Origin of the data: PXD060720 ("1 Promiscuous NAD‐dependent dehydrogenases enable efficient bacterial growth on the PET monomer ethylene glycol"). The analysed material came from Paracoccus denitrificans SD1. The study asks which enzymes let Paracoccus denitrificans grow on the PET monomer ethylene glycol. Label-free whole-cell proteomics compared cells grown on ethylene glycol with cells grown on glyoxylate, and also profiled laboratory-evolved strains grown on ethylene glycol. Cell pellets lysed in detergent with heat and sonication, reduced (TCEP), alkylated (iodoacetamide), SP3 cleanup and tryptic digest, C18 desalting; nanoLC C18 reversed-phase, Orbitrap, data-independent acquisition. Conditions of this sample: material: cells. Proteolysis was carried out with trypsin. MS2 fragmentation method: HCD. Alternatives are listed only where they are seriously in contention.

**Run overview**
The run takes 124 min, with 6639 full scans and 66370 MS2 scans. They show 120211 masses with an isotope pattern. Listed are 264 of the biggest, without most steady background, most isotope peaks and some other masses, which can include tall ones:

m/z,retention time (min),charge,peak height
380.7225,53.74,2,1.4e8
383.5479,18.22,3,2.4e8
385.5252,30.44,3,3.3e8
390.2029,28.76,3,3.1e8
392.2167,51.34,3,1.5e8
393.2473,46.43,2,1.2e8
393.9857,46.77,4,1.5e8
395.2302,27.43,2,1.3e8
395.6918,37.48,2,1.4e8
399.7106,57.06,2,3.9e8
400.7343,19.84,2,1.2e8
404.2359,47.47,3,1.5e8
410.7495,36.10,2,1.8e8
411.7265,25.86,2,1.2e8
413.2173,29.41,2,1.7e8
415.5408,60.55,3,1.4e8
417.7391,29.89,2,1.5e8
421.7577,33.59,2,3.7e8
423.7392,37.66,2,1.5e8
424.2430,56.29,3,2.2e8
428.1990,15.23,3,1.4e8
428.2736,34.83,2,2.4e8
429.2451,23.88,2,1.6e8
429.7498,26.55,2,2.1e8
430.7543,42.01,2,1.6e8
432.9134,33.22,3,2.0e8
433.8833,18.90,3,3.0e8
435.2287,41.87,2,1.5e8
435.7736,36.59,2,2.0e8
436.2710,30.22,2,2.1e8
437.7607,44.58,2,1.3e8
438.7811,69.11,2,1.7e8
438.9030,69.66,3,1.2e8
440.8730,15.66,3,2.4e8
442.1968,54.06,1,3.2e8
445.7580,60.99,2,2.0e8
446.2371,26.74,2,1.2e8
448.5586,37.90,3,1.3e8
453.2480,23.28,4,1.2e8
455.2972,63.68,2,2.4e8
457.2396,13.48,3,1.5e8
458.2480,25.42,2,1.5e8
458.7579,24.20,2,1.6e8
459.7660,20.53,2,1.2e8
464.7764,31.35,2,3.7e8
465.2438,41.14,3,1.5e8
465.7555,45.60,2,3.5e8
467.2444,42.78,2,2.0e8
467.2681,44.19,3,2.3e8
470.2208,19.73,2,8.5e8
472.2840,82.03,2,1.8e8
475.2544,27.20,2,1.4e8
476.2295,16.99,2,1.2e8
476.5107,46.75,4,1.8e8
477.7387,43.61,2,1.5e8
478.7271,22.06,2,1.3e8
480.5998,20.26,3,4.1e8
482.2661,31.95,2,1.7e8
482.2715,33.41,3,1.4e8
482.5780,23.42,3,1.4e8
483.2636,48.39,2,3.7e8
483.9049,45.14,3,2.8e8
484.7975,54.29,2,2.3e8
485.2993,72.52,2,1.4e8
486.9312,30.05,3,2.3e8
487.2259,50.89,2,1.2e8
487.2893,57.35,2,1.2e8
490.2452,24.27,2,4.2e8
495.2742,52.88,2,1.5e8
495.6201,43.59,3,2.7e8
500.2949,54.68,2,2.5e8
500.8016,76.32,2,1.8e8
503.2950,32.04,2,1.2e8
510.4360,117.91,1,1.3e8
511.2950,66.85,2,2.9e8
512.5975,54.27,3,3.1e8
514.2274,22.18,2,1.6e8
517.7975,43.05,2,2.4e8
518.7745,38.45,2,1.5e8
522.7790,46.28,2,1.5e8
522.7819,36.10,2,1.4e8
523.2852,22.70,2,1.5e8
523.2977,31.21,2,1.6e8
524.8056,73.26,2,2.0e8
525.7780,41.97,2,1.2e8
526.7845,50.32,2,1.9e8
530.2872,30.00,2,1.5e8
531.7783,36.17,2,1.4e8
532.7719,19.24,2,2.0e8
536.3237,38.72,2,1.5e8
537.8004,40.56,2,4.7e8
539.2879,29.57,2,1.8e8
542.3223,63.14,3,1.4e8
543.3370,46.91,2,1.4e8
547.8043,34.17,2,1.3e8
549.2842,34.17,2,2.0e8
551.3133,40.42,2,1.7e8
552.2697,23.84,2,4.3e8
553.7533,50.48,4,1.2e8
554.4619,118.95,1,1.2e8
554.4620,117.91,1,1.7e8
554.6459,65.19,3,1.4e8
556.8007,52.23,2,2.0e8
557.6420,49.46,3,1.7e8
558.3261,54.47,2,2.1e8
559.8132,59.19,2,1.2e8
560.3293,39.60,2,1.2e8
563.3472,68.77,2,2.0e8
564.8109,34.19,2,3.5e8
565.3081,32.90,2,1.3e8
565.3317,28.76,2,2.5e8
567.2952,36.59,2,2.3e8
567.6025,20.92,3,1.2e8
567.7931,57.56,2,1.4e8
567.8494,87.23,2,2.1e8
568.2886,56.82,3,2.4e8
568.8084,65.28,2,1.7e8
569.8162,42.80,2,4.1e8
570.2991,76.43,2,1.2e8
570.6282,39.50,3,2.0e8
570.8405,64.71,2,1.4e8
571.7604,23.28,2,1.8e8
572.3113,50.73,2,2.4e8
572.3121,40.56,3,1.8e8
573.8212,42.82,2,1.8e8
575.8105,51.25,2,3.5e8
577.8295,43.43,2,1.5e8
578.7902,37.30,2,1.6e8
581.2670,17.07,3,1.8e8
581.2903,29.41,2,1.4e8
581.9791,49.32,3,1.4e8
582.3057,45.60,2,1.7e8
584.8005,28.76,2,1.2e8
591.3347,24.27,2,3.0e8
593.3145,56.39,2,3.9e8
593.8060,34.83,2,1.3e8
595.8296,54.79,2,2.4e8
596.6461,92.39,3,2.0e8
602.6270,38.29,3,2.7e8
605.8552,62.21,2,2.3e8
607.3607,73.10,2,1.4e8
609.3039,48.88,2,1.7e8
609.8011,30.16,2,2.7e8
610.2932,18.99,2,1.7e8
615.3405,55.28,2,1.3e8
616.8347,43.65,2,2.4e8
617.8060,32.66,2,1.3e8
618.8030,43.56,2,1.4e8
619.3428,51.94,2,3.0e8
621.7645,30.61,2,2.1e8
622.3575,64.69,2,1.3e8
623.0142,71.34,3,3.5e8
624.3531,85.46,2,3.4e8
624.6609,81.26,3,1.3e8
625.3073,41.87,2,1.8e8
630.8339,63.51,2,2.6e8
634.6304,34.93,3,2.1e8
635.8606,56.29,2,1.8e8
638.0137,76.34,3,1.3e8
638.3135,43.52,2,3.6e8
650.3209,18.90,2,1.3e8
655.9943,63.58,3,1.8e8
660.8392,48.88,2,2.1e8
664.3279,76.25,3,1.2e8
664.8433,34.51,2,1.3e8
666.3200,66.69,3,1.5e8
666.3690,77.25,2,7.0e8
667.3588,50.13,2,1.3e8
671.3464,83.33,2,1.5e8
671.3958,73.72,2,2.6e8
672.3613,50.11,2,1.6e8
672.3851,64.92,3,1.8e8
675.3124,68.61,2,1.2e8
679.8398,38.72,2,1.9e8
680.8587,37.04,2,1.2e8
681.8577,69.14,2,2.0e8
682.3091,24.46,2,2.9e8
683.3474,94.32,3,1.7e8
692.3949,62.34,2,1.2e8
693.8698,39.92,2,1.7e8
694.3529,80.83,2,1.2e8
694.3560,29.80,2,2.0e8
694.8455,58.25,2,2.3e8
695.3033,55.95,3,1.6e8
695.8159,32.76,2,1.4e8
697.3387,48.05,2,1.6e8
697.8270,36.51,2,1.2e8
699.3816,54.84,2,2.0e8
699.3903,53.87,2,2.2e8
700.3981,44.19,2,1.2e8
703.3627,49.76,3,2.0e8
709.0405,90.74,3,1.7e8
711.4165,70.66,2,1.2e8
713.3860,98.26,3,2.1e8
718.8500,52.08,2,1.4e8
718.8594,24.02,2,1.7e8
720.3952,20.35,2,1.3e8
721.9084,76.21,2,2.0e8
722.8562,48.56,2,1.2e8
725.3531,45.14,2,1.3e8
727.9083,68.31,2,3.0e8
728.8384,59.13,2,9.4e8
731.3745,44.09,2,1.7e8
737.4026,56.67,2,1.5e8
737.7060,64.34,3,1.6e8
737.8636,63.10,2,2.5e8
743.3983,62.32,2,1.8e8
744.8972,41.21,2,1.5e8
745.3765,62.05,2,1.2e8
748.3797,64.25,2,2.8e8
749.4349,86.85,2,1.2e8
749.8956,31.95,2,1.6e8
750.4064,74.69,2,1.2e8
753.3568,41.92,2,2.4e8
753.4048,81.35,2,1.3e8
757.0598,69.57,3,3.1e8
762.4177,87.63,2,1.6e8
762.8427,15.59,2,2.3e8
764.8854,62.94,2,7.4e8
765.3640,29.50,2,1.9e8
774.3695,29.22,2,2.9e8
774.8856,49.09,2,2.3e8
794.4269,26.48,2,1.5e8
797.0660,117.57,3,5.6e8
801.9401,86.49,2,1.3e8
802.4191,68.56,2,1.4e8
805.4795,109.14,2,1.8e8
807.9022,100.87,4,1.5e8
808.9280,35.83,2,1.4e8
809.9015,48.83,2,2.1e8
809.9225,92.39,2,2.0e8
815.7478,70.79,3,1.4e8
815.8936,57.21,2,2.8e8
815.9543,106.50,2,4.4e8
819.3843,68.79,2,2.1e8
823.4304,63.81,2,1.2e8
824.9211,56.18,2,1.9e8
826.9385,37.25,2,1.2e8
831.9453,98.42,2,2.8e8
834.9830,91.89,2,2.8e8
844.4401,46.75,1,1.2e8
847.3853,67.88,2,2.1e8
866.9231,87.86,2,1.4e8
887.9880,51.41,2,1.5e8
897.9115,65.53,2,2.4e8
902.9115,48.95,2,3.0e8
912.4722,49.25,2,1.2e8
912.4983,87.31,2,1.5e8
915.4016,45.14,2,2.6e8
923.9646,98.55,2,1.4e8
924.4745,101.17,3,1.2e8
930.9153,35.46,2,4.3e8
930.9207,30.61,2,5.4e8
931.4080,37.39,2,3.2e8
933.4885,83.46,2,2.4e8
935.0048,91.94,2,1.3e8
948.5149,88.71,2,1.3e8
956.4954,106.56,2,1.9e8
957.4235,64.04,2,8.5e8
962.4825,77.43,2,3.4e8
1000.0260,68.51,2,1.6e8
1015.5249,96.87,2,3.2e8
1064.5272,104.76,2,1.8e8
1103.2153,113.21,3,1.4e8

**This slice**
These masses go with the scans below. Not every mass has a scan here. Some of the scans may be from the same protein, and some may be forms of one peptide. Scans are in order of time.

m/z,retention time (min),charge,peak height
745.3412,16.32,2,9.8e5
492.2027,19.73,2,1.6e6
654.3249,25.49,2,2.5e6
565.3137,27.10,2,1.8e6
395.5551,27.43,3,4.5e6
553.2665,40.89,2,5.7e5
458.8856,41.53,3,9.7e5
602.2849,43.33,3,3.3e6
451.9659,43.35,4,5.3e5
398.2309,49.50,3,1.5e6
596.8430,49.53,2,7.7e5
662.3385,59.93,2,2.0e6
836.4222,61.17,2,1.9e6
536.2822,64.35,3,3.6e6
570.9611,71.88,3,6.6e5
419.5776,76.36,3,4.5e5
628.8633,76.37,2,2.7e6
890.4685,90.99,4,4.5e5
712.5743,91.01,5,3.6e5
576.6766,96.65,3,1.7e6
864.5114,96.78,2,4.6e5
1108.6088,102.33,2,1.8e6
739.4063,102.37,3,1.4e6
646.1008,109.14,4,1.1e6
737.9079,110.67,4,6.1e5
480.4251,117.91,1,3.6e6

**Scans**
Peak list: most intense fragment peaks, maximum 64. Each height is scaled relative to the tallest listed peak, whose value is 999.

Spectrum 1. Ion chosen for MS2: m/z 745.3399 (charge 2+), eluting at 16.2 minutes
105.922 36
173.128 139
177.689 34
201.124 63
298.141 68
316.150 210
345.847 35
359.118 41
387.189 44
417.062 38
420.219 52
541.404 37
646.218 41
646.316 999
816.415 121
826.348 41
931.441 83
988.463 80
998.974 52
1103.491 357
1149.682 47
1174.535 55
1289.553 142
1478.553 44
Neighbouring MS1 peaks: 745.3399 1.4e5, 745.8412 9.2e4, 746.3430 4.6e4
Peptide call: VTDAN[Deamidated]GDAVPETGSR
Reliability: confident, 99%
Protein: Hydrogenobyrinate a,c-diamide synthase (cobB, A1B534)
Peaks accounted for:
  420.219 y_4
  646.316 y_6
  816.415 y_8
  931.441 y_9
  988.463 y_10
  1103.491 y_11
  1174.535 y_12
  1289.553 y_13
  201.124 b_2
  316.150 b_3
  387.189 b_4
  298.141 b_3-H2O
  826.348 b_9-H2O
  173.128 a_2
  359.118 internal-DAN[Deamidated]G

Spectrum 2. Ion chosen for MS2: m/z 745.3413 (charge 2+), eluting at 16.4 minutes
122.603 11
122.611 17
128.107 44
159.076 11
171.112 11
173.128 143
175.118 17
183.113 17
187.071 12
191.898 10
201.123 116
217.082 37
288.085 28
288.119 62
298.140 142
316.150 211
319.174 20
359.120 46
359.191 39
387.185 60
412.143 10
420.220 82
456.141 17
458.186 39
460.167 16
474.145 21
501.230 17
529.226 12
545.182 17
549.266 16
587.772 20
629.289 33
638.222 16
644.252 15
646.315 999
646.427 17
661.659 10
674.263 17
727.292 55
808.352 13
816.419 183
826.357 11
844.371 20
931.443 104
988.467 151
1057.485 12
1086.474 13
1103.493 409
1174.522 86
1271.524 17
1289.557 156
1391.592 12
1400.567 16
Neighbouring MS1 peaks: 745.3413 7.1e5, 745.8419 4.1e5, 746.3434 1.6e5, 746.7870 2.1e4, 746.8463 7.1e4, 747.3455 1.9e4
The same precursor as scan 1 and at about the same time. Shared peaks include that scan's y_4, y_6, y_8, y_9, y_10, y_11, y_12 and y_13.
Peptide call: VTDAN[Deamidated]GDAVPETGSR
Reliability: confident, 99%
Protein: Hydrogenobyrinate a,c-diamide synthase (cobB, A1B534)
Peaks accounted for:
  175.118 y_1
  319.174 y_3
  420.220 y_4
  549.266 y_5
  646.315 y_6
  816.419 y_8
  931.443 y_9
  988.467 y_10
  1103.493 y_11
  1174.522 y_12
  587.772 y_12++
  1289.557 y_13
  201.123 b_2
  316.150 b_3
  387.185 b_4
  674.263 b_7
  844.371 b_9
  629.289 y_6-NH3
  1086.474 y_11-NH3
  183.113 b_2-H2O
  298.140 b_3-H2O
  727.292 b_8-H2O
  826.357 b_9-H2O
  173.128 a_2
  359.191 a_4
  159.076 internal-TG
  171.112 internal-AV
  187.071 internal-DA
  217.082 internal-TD
  288.119 internal-TDA
  359.120 internal-DAN[Deamidated]G

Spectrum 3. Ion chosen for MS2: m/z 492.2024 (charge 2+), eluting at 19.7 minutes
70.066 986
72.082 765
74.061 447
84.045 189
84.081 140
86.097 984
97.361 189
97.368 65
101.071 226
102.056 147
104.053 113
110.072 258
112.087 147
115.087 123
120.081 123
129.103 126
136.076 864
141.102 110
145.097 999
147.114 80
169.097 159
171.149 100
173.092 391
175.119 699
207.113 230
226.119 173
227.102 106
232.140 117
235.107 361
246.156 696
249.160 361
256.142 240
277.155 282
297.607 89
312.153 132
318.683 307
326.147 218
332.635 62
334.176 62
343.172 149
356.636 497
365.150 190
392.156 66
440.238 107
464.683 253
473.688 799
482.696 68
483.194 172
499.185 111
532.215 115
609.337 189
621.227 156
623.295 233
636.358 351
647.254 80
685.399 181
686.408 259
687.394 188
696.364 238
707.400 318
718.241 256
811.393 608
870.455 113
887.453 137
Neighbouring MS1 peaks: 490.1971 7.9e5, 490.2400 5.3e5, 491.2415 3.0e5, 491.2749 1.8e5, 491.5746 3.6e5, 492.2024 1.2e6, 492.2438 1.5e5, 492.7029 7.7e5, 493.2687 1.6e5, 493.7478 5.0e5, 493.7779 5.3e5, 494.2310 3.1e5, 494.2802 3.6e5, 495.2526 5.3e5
Peptide call: unidentified

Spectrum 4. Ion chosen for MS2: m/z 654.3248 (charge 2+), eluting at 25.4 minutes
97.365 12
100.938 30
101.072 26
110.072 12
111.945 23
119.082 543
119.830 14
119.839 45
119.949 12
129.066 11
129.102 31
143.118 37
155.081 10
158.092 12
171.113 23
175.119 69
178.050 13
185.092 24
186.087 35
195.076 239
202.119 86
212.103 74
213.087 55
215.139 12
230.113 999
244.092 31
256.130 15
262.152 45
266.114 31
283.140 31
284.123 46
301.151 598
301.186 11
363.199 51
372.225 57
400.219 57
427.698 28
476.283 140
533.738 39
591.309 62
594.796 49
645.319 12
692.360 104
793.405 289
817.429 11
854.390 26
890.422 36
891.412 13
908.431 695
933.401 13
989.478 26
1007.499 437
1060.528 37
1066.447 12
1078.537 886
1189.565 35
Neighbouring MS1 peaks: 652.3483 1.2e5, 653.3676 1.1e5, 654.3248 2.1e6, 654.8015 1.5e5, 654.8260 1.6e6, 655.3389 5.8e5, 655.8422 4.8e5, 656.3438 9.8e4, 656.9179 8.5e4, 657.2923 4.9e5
Peptide call: TQAVDTTDLTSR
Reliability: confident, 99%
Protein: Alpha-2-macroglobulin domain protein (Pden_2364, A1B4L0)
Peaks accounted for:
  175.119 y_1
  262.152 y_2
  363.199 y_3
  476.283 y_4
  591.309 y_5
  692.360 y_6
  793.405 y_7
  908.431 y_8
  1007.499 y_9
  1078.537 y_10
  230.113 b_2
  301.151 b_3
  400.219 b_4
  158.092 y_1-NH3
  890.422 y_8-H2O
  891.412 y_8-NH3
  1060.528 y_10-H2O
  1189.565 y_11-NH3
  594.796 y_11-H2O++
  212.103 b_2-H2O
  213.087 b_2-NH3
  283.140 b_3-H2O
  284.123 b_3-NH3
  202.119 a_2
  372.225 a_4
  645.319 prec-H2O++
  143.118 internal-AV-CO
  171.113 internal-AV
  215.139 internal-LT
  101.072 immonium Q

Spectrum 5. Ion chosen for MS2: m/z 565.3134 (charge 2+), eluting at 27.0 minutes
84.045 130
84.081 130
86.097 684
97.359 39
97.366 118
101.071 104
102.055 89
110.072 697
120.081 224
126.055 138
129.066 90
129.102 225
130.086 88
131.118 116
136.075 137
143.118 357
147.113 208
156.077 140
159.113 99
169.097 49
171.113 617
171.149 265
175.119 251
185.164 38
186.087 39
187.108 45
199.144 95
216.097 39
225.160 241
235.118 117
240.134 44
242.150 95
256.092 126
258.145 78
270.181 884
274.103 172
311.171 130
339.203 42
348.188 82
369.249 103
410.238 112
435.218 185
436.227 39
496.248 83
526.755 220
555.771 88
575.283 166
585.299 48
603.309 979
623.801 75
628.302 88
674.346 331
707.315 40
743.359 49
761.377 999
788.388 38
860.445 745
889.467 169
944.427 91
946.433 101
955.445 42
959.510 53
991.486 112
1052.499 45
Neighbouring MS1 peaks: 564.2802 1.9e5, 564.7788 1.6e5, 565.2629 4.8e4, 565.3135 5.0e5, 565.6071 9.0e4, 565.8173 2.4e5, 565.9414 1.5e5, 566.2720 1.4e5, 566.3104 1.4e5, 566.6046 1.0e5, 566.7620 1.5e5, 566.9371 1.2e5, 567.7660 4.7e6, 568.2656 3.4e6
Peptide call: GLVVSAPASGSGK
Reliability: confident, 99%
Protein: Hydrogenobyrinate a,c-diamide synthase (cobB, A1B534)
Peaks accounted for:
  147.113 y_1
  348.188 y_4
  435.218 y_5
  603.309 y_7
  674.346 y_8
  761.377 y_9
  860.445 y_10
  959.510 y_11
  171.113 b_2
  270.181 b_3
  369.249 b_4
  129.102 y_1-H2O
  130.086 y_1-NH3
  187.108 y_2-NH3
  585.299 y_7-H2O
  143.118 a_2
  169.097 internal-AP
  171.149 internal-VV-CO
  199.144 internal-VV
  216.097 internal-ASG
  240.134 internal-APA
  258.145 internal-VSA
  84.081 immonium K-NH3
  86.097 immonium L/I

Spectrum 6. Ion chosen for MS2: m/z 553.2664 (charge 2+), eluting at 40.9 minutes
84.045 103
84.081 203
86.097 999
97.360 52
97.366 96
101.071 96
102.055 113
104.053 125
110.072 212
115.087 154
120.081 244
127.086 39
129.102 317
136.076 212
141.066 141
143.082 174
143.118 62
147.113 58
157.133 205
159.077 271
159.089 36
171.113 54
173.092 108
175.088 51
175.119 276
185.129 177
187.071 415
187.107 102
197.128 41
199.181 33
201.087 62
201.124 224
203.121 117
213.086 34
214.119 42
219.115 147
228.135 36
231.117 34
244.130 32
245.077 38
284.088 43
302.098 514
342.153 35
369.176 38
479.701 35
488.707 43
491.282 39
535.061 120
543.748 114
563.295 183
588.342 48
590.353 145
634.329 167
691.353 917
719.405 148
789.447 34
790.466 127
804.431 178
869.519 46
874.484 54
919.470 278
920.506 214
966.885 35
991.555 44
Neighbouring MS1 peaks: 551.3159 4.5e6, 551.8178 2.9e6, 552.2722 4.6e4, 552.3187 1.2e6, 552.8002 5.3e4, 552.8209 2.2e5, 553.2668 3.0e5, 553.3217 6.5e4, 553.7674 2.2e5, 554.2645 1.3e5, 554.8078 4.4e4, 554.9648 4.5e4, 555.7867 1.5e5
Peptide call: ADDIGVAM[Oxidation]AAR
Reliability: possible, 60%
Protein: DUF808 domain-containing protein (DI616_04840, A0A533IAW7), if the peptide is right
Peaks accounted for:
  175.119 y_1
  634.329 y_6
  691.353 y_7
  804.431 y_8
  919.470 y_9
  187.071 b_2
  302.098 b_3
  284.088 b_3-H2O
  159.077 a_2
  115.087 internal-AA-CO
  143.082 internal-AA
  143.118 internal-IG-CO
  171.113 internal-IG
  228.135 internal-GVA
  86.097 immonium L/I
  104.053 immonium M

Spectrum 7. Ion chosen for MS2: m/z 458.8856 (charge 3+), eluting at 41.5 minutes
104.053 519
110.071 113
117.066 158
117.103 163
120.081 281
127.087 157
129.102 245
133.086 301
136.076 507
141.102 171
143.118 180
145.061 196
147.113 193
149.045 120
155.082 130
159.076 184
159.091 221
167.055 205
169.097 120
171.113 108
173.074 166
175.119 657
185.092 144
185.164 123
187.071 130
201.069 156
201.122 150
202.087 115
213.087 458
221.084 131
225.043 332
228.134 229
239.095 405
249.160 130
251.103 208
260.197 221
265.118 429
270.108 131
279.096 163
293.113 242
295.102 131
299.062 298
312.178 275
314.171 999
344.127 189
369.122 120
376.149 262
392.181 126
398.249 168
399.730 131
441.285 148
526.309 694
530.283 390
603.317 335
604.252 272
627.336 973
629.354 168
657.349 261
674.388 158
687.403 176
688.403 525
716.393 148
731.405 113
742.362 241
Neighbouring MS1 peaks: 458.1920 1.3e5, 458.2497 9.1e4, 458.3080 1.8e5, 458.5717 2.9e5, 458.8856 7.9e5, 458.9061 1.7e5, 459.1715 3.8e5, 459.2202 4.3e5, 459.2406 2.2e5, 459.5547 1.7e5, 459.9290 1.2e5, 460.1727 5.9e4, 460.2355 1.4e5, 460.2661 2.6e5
Peptide call: SGPDYIDPAFHR
Reliability: confident, 99%
Protein: Hydrogenobyrinate a,c-diamide synthase (cobB, A1B534)
Peaks accounted for:
  175.119 y_1
  312.178 y_2
  530.283 y_4
  627.336 y_5
  314.171 y_5++
  742.362 y_6
  145.061 b_2
  117.066 a_2
  270.108 internal-GPD
  376.149 internal-PDY
  392.181 internal-DYI
  110.071 immonium H
  120.081 immonium F
  136.076 immonium Y

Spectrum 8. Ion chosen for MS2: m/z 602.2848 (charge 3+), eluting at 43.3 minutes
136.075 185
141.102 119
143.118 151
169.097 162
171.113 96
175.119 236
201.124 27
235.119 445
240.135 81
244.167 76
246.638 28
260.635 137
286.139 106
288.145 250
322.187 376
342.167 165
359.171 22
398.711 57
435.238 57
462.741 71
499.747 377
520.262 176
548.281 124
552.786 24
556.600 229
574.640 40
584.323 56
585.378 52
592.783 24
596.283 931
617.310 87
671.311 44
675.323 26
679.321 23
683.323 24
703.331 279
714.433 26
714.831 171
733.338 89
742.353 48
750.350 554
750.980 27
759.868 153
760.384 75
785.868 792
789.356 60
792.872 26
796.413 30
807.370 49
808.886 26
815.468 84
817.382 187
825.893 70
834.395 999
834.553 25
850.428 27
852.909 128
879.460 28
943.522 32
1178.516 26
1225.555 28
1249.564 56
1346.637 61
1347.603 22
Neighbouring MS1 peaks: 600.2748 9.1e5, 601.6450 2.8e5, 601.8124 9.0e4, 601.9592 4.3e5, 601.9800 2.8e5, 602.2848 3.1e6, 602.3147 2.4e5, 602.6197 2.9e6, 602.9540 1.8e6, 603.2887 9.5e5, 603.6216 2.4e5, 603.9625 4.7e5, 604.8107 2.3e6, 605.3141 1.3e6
Peptide call: HPAASVEDMYRPEFR
Reliability: confident, 99%
Protein: Alpha-2-macroglobulin domain protein (Pden_2364, A1B4L0)
Peaks accounted for:
  175.119 y_1
  322.187 y_2
  548.281 y_4
  499.747 y_7++
  671.311 y_10++
  714.831 y_11++
  750.350 y_12++
  785.868 y_13++
  834.395 y_14++
  556.600 y_14+++
  235.119 b_2
  807.370 b_8
  288.145 b_3-H2O
  789.356 b_8-H2O
  596.283 prec-H2O+++
  141.102 internal-PA-CO
  169.097 internal-PA
  240.135 internal-PAA
  136.075 immonium Y

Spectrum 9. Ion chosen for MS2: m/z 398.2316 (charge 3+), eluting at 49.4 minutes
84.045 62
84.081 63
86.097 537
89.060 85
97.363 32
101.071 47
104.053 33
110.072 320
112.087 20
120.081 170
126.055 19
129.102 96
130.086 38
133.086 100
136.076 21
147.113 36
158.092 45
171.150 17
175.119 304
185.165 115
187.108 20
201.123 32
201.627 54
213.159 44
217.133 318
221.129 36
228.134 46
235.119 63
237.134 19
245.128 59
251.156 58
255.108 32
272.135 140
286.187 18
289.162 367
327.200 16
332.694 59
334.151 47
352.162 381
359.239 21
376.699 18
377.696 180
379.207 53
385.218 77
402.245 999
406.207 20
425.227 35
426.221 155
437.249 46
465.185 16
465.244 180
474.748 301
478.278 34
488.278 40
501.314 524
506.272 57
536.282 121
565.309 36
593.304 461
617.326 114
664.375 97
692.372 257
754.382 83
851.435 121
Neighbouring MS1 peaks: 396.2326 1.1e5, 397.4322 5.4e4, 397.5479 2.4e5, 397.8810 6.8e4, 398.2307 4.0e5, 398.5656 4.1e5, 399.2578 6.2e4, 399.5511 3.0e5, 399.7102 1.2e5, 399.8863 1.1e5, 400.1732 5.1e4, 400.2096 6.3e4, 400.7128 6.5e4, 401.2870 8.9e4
Peptide call: DVHLAGVVLNR
Reliability: confident, 99%
Protein: Hydrogenobyrinate a,c-diamide synthase (cobB, A1B534)
Peaks accounted for:
  175.119 y_1
  289.162 y_2
  402.245 y_3
  201.627 y_3++
  501.314 y_4
  352.162 b_3
  465.244 b_4
  536.282 b_5
  593.304 b_6
  692.372 b_7
  158.092 y_1-NH3
  272.135 y_2-NH3
  385.218 y_3-NH3
  334.151 b_3-H2O
  187.108 a_2
  437.249 a_4
  565.309 a_6
  664.375 a_7
  185.165 internal-VL-CO
  213.159 internal-VL
  228.134 internal-LN
  237.134 internal-VH
  327.200 internal-VLN
  379.207 internal-HLAG
  86.097 immonium L/I
  110.072 immonium H
  112.087 immonium R-NH3

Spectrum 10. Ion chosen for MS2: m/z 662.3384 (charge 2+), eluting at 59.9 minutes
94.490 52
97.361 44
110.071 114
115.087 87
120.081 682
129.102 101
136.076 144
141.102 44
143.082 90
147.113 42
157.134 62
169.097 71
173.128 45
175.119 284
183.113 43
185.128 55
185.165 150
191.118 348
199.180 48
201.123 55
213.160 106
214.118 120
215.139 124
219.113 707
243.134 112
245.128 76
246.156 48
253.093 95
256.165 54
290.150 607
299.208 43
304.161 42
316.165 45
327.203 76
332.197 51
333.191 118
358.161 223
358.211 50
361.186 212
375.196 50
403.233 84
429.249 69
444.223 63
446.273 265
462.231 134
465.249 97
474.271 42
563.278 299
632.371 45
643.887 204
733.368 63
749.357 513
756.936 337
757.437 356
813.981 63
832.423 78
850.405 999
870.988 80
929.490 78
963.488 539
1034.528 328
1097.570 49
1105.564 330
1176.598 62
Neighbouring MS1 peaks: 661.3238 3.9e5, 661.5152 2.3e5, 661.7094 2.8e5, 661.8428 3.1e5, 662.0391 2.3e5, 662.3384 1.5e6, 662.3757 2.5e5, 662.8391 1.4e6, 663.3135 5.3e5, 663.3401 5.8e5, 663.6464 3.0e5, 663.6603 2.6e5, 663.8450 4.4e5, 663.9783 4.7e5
Peptide call: FAAALTWTSAER
Reliability: confident, 99%
Protein: Alpha-2-macroglobulin domain protein (Pden_2364, A1B4L0)
Peaks accounted for:
  175.119 y_1
  304.161 y_2
  375.196 y_3
  462.231 y_4
  563.278 y_5
  749.357 y_6
  850.405 y_7
  963.488 y_8
  1034.528 y_9
  1105.564 y_10
  1176.598 y_11
  219.113 b_2
  290.150 b_3
  361.186 b_4
  474.271 b_5
  444.223 y_4-H2O
  191.118 a_2
  333.191 a_4
  446.273 a_5
  115.087 internal-AA-CO
  143.082 internal-AA
  157.134 internal-AL-CO
  185.128 internal-AL
  214.118 internal-AAA
  215.139 internal-LT
  256.165 internal-AAL
  327.203 internal-AAAL
  120.081 immonium F

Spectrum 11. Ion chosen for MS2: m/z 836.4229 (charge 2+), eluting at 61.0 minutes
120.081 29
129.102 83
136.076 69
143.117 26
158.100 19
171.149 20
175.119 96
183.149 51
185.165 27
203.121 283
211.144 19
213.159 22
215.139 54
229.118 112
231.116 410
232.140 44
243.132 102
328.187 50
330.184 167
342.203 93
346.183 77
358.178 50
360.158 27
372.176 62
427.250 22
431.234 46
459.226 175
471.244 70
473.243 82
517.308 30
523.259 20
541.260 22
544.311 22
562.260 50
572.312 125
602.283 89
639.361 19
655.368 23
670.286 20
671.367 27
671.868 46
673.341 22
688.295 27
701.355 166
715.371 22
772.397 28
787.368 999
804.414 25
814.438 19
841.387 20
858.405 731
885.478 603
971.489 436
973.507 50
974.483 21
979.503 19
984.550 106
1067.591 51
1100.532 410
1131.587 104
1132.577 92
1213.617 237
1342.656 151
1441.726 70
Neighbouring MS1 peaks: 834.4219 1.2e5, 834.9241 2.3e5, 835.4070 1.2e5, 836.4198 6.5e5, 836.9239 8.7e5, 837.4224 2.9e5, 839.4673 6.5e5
Peptide call: MVVELEIAPQSEGGGR
Reliability: confident, 99%
Protein: Alpha-2-macroglobulin domain protein (Pden_2364, A1B4L0)
Peaks accounted for:
  175.119 y_1
  232.140 y_2
  346.183 y_4
  562.260 y_6
  787.368 y_8
  858.405 y_9
  971.489 y_10
  1100.532 y_11
  1213.617 y_12
  1342.656 y_13
  1441.726 y_14
  231.116 b_2
  330.184 b_3
  459.226 b_4
  572.312 b_5
  701.355 b_6
  814.438 b_7
  885.478 b_8
  841.387 y_9-NH3
  203.121 a_2
  431.234 a_4
  215.139 internal-EL-CO
  229.118 internal-VE
  243.132 internal-EL
  328.187 internal-VVE
  342.203 internal-VEL
  372.176 internal-ELE
  471.244 internal-VELE
Further peaks fit a co-eluting peptide: DTGGPIM[Oxidation]VPVGDATLGR/2 at m/z 836.42, with y_5 517.308, b_6 541.260, b_7 688.295, y_10 984.550, y_11 1131.587

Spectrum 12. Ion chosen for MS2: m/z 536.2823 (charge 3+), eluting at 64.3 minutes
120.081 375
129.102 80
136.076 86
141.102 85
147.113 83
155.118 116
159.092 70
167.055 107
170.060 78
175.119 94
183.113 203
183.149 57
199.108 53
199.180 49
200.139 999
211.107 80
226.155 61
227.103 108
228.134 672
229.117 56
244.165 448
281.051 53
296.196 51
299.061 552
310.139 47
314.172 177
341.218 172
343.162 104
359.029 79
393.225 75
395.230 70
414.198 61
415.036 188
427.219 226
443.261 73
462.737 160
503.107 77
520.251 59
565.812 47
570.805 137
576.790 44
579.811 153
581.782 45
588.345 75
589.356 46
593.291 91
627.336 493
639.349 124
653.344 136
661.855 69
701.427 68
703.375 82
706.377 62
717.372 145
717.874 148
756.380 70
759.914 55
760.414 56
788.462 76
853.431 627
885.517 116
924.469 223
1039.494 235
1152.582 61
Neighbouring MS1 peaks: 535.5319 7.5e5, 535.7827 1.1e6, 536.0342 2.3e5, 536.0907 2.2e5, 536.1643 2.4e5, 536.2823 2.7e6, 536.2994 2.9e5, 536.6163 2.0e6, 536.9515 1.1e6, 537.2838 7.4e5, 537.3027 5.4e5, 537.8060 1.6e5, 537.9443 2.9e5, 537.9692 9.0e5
Peptide call: NLLNLDAPEPHAFR
Reliability: confident, 99%
Protein: Alpha-2-macroglobulin domain protein (Pden_2364, A1B4L0)
Peaks accounted for:
  175.119 y_1
  393.225 y_3
  627.336 y_5
  314.172 y_5++
  756.380 y_6
  853.431 y_7
  427.219 y_7++
  924.469 y_8
  462.737 y_8++
  1039.494 y_9
  520.251 y_9++
  1152.582 y_10
  576.790 y_10++
  228.134 b_2
  341.218 b_3
  211.107 b_2-NH3
  200.139 a_2
  199.108 internal-PE-CO
  227.103 internal-PE
  229.117 internal-LD
  343.162 internal-NLD
  414.198 internal-NLDA
  120.081 immonium F

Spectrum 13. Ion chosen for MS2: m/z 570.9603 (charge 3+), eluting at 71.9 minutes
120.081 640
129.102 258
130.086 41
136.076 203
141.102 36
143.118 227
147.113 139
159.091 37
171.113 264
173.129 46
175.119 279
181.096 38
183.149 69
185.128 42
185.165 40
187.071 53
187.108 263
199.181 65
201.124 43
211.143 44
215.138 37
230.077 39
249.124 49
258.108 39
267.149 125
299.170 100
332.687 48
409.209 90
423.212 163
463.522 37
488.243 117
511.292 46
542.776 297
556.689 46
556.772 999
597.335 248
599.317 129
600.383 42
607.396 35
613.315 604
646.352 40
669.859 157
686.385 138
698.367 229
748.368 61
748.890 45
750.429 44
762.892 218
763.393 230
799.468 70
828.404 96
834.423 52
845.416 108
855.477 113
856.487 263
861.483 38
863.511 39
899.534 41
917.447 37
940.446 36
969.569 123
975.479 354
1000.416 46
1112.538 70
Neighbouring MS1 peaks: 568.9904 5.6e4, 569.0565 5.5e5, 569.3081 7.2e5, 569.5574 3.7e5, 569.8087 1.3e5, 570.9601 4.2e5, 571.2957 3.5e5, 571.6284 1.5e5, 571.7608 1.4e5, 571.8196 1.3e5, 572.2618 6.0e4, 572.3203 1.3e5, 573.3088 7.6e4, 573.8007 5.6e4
Peptide call: RGHATGTFFHLIGEAP
Reliability: probable, 90%
Protein: Hydrogenobyrinate a,c-diamide synthase (cobB, A1B534)
Peaks accounted for:
  187.108 y_2
  828.404 b_8
  975.479 b_9
  488.243 b_9++
  1112.538 b_10
  556.772 b_10++
  613.315 b_11++
  669.859 b_12++
  698.367 b_13++
  762.892 b_14++
  143.118 internal-IG-CO
  171.113 internal-IG
  187.071 internal-GE
  249.124 internal-TF
  258.108 internal-GEA
  120.081 immonium F
  763.393 b_14++ 13C

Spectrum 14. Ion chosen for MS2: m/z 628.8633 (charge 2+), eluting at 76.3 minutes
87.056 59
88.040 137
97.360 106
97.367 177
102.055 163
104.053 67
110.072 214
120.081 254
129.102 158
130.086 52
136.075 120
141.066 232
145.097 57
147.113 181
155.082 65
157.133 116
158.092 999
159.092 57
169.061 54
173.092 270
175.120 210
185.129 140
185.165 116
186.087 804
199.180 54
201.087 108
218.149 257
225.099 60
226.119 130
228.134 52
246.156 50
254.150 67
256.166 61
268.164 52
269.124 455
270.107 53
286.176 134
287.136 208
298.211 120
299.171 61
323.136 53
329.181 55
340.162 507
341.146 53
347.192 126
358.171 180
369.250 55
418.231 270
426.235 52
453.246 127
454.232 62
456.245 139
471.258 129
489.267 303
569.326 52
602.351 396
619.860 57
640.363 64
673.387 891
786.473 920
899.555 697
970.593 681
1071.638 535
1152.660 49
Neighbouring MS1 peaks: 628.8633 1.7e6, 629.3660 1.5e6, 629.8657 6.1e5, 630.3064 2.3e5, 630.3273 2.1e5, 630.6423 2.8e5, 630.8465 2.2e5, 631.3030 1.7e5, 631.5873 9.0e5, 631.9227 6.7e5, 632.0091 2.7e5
Peptide call: NATALLALAAEAK
Reliability: confident, 99%
Protein: Alpha-2-macroglobulin domain protein (Pden_2364, A1B4L0)
Peaks accounted for:
  147.113 y_1
  218.149 y_2
  347.192 y_3
  418.231 y_4
  489.267 y_5
  602.351 y_6
  673.387 y_7
  786.473 y_8
  899.555 y_9
  970.593 y_10
  1071.638 y_11
  186.087 b_2
  287.136 b_3
  358.171 b_4
  471.258 b_5
  129.102 y_1-H2O
  130.086 y_1-NH3
  329.181 y_3-H2O
  169.061 b_2-NH3
  269.124 b_3-H2O
  270.107 b_3-NH3
  340.162 b_4-H2O
  341.146 b_4-NH3
  453.246 b_5-H2O
  454.232 b_5-NH3
  87.056 a_1
  158.092 a_2
  619.860 prec-H2O++
  145.097 internal-AT-CO
  155.082 internal-AT-H2O
  157.133 internal-AL-CO
  173.092 internal-AT
  185.129 internal-AL
  201.087 internal-AE
  256.166 internal-ALA
  268.164 internal-TAL-H2O
  286.176 internal-TAL
  298.211 internal-ALL
  369.250 internal-ALLA
  102.055 immonium E

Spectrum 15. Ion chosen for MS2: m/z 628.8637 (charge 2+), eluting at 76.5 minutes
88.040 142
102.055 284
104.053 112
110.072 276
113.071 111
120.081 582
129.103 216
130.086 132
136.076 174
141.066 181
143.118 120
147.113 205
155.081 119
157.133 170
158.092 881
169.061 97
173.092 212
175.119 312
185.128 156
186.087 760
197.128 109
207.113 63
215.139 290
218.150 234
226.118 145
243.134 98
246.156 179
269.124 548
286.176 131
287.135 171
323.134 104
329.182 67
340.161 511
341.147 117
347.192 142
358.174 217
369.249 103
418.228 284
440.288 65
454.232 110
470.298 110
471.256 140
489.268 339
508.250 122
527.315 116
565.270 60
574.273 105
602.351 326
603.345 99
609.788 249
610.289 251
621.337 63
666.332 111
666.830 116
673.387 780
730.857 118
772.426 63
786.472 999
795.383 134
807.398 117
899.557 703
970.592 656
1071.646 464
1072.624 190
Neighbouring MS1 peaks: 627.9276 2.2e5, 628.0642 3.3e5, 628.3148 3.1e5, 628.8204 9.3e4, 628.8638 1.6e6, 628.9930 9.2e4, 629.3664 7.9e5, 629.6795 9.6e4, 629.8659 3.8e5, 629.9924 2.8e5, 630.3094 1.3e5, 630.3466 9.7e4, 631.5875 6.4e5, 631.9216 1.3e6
The same precursor as scan 14 and at about the same time. Recurring here: scan 14's y_4, y_5, y_6, y_7, y_8, y_9, y_10 and y_11.
Peptide call: NATALLALAAEAK
Reliability: confident, 99%
Protein: Alpha-2-macroglobulin domain protein (Pden_2364, A1B4L0)
Peaks accounted for:
  147.113 y_1
  218.150 y_2
  347.192 y_3
  418.228 y_4
  489.268 y_5
  602.351 y_6
  673.387 y_7
  786.472 y_8
  899.557 y_9
  970.592 y_10
  1071.646 y_11
  186.087 b_2
  287.135 b_3
  358.174 b_4
  471.256 b_5
  129.103 y_1-H2O
  130.086 y_1-NH3
  329.182 y_3-H2O
  527.315 y_11-H2O++
  169.061 b_2-NH3
  269.124 b_3-H2O
  340.161 b_4-H2O
  341.147 b_4-NH3
  454.232 b_5-NH3
  158.092 a_2
  155.081 internal-AT-H2O
  157.133 internal-AL-CO
  173.092 internal-AT
  185.128 internal-AL
  286.176 internal-TAL
  369.249 internal-ALLA
  102.055 immonium E

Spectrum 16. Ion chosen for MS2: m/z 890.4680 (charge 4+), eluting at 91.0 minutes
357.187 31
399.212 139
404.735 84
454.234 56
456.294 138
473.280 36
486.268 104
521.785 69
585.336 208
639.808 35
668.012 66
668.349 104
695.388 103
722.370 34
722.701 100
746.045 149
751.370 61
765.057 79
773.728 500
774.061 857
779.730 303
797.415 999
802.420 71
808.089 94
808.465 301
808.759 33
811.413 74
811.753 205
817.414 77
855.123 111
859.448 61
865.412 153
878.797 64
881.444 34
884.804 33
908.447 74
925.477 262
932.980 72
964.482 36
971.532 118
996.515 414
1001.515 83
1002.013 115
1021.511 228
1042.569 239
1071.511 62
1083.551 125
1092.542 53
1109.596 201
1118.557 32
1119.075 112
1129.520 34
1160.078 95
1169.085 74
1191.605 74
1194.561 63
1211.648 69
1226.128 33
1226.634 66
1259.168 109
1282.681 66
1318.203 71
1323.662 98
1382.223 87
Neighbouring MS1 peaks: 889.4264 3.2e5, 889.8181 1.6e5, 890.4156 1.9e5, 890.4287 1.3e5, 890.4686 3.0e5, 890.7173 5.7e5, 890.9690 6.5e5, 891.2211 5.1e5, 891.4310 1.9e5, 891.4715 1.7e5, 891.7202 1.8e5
Peptide call: RAEPLAGLYAPALAGHEFHYATILAQPDEPLAR
Reliability: confident, 99%
Protein: Hydrogenobyrinate a,c-diamide synthase (cobB, A1B534)
Peaks accounted for:
  456.294 y_4
  585.336 y_5
  797.415 y_7
  399.212 y_7++
  925.477 y_8
  996.515 y_9
  1109.596 y_10
  1259.168 y_23++
  357.187 b_3
  454.234 b_4
  695.388 b_7
  808.465 b_8
  404.735 b_8++
  971.532 b_9
  486.268 b_9++
  1042.569 b_10
  521.785 b_10++
  859.448 b_17++
  932.980 b_18++
  1001.515 b_19++
  668.012 b_19+++
  722.370 b_20+++
  1118.557 b_21++
  746.045 b_21+++
  1169.085 b_22++
  779.730 b_22+++
  817.414 b_23+++
  855.123 b_24+++
  878.797 b_25+++
  908.447 y_8-NH3
  1160.078 b_22-H2O++
  668.349 b_19+++ 13C
  1002.013 b_19++ 13C

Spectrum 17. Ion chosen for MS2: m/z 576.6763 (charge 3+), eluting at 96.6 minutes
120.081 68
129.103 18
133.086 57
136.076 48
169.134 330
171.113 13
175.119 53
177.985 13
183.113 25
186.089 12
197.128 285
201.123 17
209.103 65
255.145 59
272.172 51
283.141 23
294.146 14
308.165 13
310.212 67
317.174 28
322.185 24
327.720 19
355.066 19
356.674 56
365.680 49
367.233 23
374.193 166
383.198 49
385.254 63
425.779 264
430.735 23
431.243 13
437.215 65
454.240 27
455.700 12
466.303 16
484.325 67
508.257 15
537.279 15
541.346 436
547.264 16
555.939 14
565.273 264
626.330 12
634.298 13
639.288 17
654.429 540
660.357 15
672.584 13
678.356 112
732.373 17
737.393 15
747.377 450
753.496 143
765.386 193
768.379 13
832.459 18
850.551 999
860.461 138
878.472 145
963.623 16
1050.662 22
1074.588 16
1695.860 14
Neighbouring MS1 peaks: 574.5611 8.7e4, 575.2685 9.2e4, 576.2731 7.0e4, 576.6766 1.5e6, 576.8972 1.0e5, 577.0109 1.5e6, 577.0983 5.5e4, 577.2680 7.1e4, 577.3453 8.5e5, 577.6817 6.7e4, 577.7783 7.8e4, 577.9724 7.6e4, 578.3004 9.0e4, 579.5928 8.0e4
Peptide call: HALDQLSIPVLGVLPR
Reliability: confident, 99%
Protein: Hydrogenobyrinate a,c-diamide synthase (cobB, A1B534)
Peaks accounted for:
  175.119 y_1
  272.172 y_2
  385.254 y_3
  484.325 y_4
  541.346 y_5
  654.429 y_6
  327.720 y_6++
  753.496 y_7
  850.551 y_8
  425.779 y_8++
  1050.662 y_10
  209.103 b_2
  322.185 b_3
  437.215 b_4
  565.273 b_5
  283.141 b_5++
  678.356 b_6
  765.386 b_7
  383.198 b_7++
  878.472 b_8
  1074.588 b_10
  255.145 y_2-NH3
  547.264 b_5-H2O
  747.377 b_7-H2O
  374.193 b_7-H2O++
  860.461 b_8-H2O
  430.735 b_8-H2O++
  537.279 a_5
  737.393 a_7
  169.134 internal-PV-CO
  171.113 internal-LG
  183.113 internal-LS-H2O
  197.128 internal-PV
  201.123 internal-LS
  310.212 internal-IPV
  367.233 internal-PVLG
  466.303 internal-PVLGV

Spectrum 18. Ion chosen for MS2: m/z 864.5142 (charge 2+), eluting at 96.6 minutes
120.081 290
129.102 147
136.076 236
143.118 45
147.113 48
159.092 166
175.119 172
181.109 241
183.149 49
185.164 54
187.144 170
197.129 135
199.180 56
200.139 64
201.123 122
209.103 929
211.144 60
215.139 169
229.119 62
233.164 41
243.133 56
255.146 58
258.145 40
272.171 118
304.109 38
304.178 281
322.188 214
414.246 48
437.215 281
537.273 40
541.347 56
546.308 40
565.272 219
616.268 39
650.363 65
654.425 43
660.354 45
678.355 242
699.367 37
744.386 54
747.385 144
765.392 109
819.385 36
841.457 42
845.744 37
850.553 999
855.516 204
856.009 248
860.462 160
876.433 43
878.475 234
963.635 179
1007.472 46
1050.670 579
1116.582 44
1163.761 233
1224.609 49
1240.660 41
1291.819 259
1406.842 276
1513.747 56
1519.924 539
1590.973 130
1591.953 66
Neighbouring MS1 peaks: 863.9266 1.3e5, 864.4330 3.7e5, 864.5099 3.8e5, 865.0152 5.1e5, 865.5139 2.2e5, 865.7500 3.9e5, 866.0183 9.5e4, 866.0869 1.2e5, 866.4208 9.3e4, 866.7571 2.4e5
Same neutral mass as scan 17, at another charge and at about the same time. The peaks in common include that scan's b_7, b_8, y_1, y_2, y_5, y_6, y_8 and y_10.
Peptide call: HALDQLSIPVLGVLPR
Reliability: confident, 99%
Protein: Hydrogenobyrinate a,c-diamide synthase (cobB, A1B534)
Peaks accounted for:
  175.119 y_1
  272.171 y_2
  541.347 y_5
  654.425 y_6
  850.553 y_8
  963.635 y_9
  1050.670 y_10
  1163.761 y_11
  1291.819 y_12
  1406.842 y_13
  1519.924 y_14
  1590.973 y_15
  209.103 b_2
  322.188 b_3
  437.215 b_4
  565.272 b_5
  678.355 b_6
  765.392 b_7
  878.475 b_8
  255.146 y_2-NH3
  304.178 b_3-H2O
  660.354 b_6-H2O
  747.385 b_7-H2O
  860.462 b_8-H2O
  181.109 a_2
  650.363 a_6
  855.516 prec-H2O++
  856.009 prec-NH3++
  183.149 internal-IP-CO
  197.129 internal-PV
  201.123 internal-LS
  211.144 internal-IP
  229.119 internal-LD

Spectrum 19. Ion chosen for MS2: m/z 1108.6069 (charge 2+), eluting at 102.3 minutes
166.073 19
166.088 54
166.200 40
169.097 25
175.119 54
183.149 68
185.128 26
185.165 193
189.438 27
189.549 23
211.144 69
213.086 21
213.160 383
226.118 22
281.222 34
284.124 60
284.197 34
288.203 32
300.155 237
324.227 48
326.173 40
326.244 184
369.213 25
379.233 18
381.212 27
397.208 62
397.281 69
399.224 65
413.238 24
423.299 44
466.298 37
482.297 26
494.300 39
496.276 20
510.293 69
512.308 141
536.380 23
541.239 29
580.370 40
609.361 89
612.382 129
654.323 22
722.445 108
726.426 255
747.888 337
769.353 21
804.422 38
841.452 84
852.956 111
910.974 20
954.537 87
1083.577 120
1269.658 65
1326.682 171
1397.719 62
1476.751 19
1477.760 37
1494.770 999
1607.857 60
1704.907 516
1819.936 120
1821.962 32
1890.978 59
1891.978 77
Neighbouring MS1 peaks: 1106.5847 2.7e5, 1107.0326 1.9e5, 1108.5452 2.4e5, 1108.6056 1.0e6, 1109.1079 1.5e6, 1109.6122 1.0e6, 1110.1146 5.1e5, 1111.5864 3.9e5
Peptide call: LVIADPLPAGWEIDNPNLLR
Reliability: confident, 99%
Protein: Alpha-2-macroglobulin domain protein (Pden_2364, A1B4L0)
Peaks accounted for:
  175.119 y_1
  288.203 y_2
  612.382 y_5
  726.426 y_6
  841.452 y_7
  954.537 y_8
  1083.577 y_9
  1269.658 y_10
  1326.682 y_11
  1397.719 y_12
  1494.770 y_13
  747.888 y_13++
  1607.857 y_14
  1704.907 y_15
  852.956 y_15++
  1819.936 y_16
  1890.978 y_17
  213.160 b_2
  326.244 b_3
  397.281 b_4
  512.308 b_5
  609.361 b_6
  722.445 b_7
  1476.751 y_13-H2O
  494.300 b_5-H2O
  185.165 a_2
  169.097 internal-PA
  183.149 internal-PL-CO
  185.128 internal-IA
  211.144 internal-PL
  213.086 internal-DP
  226.118 internal-PAG
  284.124 internal-ADP
  284.197 internal-VIA
  300.155 internal-IAD
  326.173 internal-DPL
  379.233 internal-PLPA
  397.208 internal-IADP
  399.224 internal-VIAD
  541.239 internal-PAGWE
  654.323 internal-PAGWEI
  1891.978 y_17 13C

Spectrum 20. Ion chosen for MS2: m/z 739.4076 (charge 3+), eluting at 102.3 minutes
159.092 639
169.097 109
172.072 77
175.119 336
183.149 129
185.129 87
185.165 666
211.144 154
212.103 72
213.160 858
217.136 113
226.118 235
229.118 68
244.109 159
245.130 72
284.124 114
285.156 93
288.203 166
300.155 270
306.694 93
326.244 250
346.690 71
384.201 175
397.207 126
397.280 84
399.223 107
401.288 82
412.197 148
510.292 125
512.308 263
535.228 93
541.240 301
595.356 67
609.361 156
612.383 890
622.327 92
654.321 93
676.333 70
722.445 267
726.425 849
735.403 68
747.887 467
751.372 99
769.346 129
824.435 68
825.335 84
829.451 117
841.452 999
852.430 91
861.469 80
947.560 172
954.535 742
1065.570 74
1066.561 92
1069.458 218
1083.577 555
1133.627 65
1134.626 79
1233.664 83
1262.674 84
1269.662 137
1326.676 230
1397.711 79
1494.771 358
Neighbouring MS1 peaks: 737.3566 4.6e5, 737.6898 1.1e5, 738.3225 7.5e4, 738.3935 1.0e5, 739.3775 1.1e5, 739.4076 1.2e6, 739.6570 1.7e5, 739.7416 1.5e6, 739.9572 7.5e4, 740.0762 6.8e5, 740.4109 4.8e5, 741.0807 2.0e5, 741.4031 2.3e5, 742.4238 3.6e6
The same neutral mass as scan 19, in a different charge state and at about the same time. The peaks in common include that scan's y_7, y_8, y_9, y_10, y_11, y_12, y_13 and y_13++.
Peptide call: LVIADPLPAGWEIDNPNLLR
Reliability: confident, 99%
Protein: Alpha-2-macroglobulin domain protein (Pden_2364, A1B4L0)
Peaks accounted for:
  175.119 y_1
  288.203 y_2
  401.288 y_3
  612.383 y_5
  306.694 y_5++
  726.425 y_6
  841.452 y_7
  954.535 y_8
  1083.577 y_9
  1269.662 y_10
  1326.676 y_11
  1397.711 y_12
  1494.771 y_13
  747.887 y_13++
  213.160 b_2
  326.244 b_3
  397.280 b_4
  512.308 b_5
  609.361 b_6
  722.445 b_7
  947.560 b_10
  1133.627 b_11
  1262.674 b_12
  595.356 y_5-NH3
  1065.570 y_9-H2O
  1066.561 y_9-NH3
  185.165 a_2
  169.097 internal-PA
  183.149 internal-PL-CO
  185.129 internal-IA
  211.144 internal-PL
  212.103 internal-NP
  226.118 internal-PAG
  229.118 internal-ID
  244.109 internal-GW
  284.124 internal-ADP
  300.155 internal-IAD
  397.207 internal-IADP
  399.223 internal-VIAD
  412.197 internal-PAGW
  541.240 internal-PAGWE
  654.321 internal-PAGWEI
  159.092 immonium W
  1134.626 b_11 13C

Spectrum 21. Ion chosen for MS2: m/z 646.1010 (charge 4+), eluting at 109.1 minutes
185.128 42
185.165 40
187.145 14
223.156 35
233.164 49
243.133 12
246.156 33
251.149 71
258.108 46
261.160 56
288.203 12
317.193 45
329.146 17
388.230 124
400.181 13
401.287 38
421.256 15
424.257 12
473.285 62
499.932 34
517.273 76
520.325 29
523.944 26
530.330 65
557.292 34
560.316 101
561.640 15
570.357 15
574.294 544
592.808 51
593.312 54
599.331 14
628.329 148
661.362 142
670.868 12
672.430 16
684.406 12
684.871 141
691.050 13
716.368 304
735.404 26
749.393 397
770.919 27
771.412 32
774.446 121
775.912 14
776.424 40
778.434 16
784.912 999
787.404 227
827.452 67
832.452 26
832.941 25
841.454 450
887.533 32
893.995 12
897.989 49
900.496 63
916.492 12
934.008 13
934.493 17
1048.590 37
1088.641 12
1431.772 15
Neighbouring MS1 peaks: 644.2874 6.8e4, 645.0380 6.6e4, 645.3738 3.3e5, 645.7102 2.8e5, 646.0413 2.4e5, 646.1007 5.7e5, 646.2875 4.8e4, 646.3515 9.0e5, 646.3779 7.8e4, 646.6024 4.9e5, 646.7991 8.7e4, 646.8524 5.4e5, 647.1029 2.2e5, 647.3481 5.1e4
Peptide call: HLGLVQAQEHAALEALLAAAGEAAAR
Reliability: confident, 99%
Protein: Hydrogenobyrinate a,c-diamide synthase (cobB, A1B534)
Peaks accounted for:
  246.156 y_2
  317.193 y_3
  388.230 y_4
  517.273 y_5
  574.294 y_6
  716.368 y_8
  787.404 y_9
  900.496 y_10
  251.149 b_2
  421.256 b_4
  520.325 b_5
  557.292 b_10++
  592.808 b_11++
  628.329 b_12++
  684.871 b_13++
  749.393 b_14++
  499.932 b_14+++
  784.912 b_15++
  841.454 b_16++
  897.989 b_17++
  775.912 b_15-H2O++
  832.452 b_16-H2O++
  832.941 b_16-NH3++
  223.156 a_2
  185.128 internal-AL
  243.133 internal-LE
  258.108 internal-QE
  329.146 internal-AQE
  593.312 b_11++ 13C

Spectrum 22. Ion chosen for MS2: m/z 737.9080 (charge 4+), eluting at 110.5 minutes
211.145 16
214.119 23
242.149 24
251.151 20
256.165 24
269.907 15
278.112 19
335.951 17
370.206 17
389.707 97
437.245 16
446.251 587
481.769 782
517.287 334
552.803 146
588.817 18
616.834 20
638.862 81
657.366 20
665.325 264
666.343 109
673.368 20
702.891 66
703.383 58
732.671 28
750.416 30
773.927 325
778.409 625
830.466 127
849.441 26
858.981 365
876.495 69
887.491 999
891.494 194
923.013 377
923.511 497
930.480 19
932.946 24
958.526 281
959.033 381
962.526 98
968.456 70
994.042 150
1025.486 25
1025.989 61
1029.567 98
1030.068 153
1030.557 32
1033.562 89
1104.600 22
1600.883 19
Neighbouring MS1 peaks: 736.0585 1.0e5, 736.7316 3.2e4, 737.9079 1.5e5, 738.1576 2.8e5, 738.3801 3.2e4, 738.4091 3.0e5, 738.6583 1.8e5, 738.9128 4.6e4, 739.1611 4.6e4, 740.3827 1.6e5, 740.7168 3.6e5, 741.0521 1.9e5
Peptide call: HLDLDAIIAAAAGGIAAQPFRPLPPPAER
Reliability: confident, 99%
Protein: Hydrogenobyrinate a,c-diamide synthase (cobB, A1B534)
Peaks accounted for:
  876.495 y_8
  638.862 y_11++
  702.891 y_12++
  773.927 y_14++
  830.466 y_15++
  858.981 y_16++
  887.491 y_17++
  923.013 y_18++
  958.526 y_19++
  994.042 y_20++
  1029.567 y_21++
  251.151 b_2
  665.325 b_6
  778.409 b_7
  389.707 b_7++
  891.494 b_8
  446.251 b_8++
  962.526 b_9
  481.769 b_9++
  1033.562 b_10
  517.287 b_10++
  1104.600 b_11
  552.803 b_11++
  616.834 b_13++
  437.245 b_8-H2O++
  750.416 a_7
  211.145 internal-PL
  214.119 internal-AAA
  242.149 internal-GIA
  256.165 internal-IAA
  923.511 y_18++ 13C
  959.033 y_19++ 13C
  1030.068 y_21++ 13C

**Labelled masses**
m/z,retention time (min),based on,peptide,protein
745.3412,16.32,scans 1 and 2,VTDAN[Deamidated]GDAVPETGSR,cobB
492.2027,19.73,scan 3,unlabelled,-
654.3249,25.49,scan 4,TQAVDTTDLTSR,Alpha-2-macroglobulin domain protein (A1B4L0)
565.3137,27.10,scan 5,GLVVSAPASGSGK,cobB
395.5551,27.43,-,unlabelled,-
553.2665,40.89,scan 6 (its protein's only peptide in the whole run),ADDIGVAM[Oxidation]AAR (uncertain),"DUF808 domain-containing protein (A0A533IAW7), if the peptide is right (rests on one peptide)"
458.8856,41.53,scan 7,SGPDYIDPAFHR,cobB
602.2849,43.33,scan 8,HPAASVEDMYRPEFR,Alpha-2-macroglobulin domain protein (A1B4L0)
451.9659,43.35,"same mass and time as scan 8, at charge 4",HPAASVEDMYRPEFR,Alpha-2-macroglobulin domain protein (A1B4L0)
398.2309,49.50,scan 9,DVHLAGVVLNR,cobB
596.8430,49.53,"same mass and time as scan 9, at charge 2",DVHLAGVVLNR,cobB
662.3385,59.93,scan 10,FAAALTWTSAER,Alpha-2-macroglobulin domain protein (A1B4L0)
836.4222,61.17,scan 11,MVVELEIAPQSEGGGR,Alpha-2-macroglobulin domain protein (A1B4L0)
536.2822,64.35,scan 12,NLLNLDAPEPHAFR,Alpha-2-macroglobulin domain protein (A1B4L0)
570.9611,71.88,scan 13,RGHATGTFFHLIGEAP,cobB
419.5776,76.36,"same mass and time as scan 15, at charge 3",NATALLALAAEAK,Alpha-2-macroglobulin domain protein (A1B4L0)
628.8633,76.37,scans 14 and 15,NATALLALAAEAK,Alpha-2-macroglobulin domain protein (A1B4L0)
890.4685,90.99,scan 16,RAEPLAGLYAPALAGHEFHYATILAQPDEPLAR,cobB
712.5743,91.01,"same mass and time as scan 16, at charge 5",RAEPLAGLYAPALAGHEFHYATILAQPDEPLAR,cobB
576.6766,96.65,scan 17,HALDQLSIPVLGVLPR,cobB
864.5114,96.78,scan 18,HALDQLSIPVLGVLPR,cobB
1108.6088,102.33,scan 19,LVIADPLPAGWEIDNPNLLR,Alpha-2-macroglobulin domain protein (A1B4L0)
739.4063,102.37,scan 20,LVIADPLPAGWEIDNPNLLR,Alpha-2-macroglobulin domain protein (A1B4L0)
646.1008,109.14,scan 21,HLGLVQAQEHAALEALLAAAGEAAAR,cobB
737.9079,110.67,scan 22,HLDLDAIIAAAAGGIAAQPFRPLPPPAER,cobB
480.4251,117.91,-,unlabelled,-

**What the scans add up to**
- Scans 1, 2, 5, 7, 9, 13, 16, 17, 18, 21 and 22: 9 peptides of Hydrogenobyrinate a,c-diamide synthase (cobB, A1B534). These scans cover residues 3-15, 38-49, 142-152, 164-179, 189-243 and 366-429 of its 429 residues.
- Scans 4, 8, 10, 11, 12, 14, 15, 19 and 20: 7 peptides of Alpha-2-macroglobulin domain protein (Pden_2364, A1B4L0). These scans cover residues 1561-1574, 1583-1607, 1718-1753, 1779-1790 and 1807-1821 of its 1833 residues.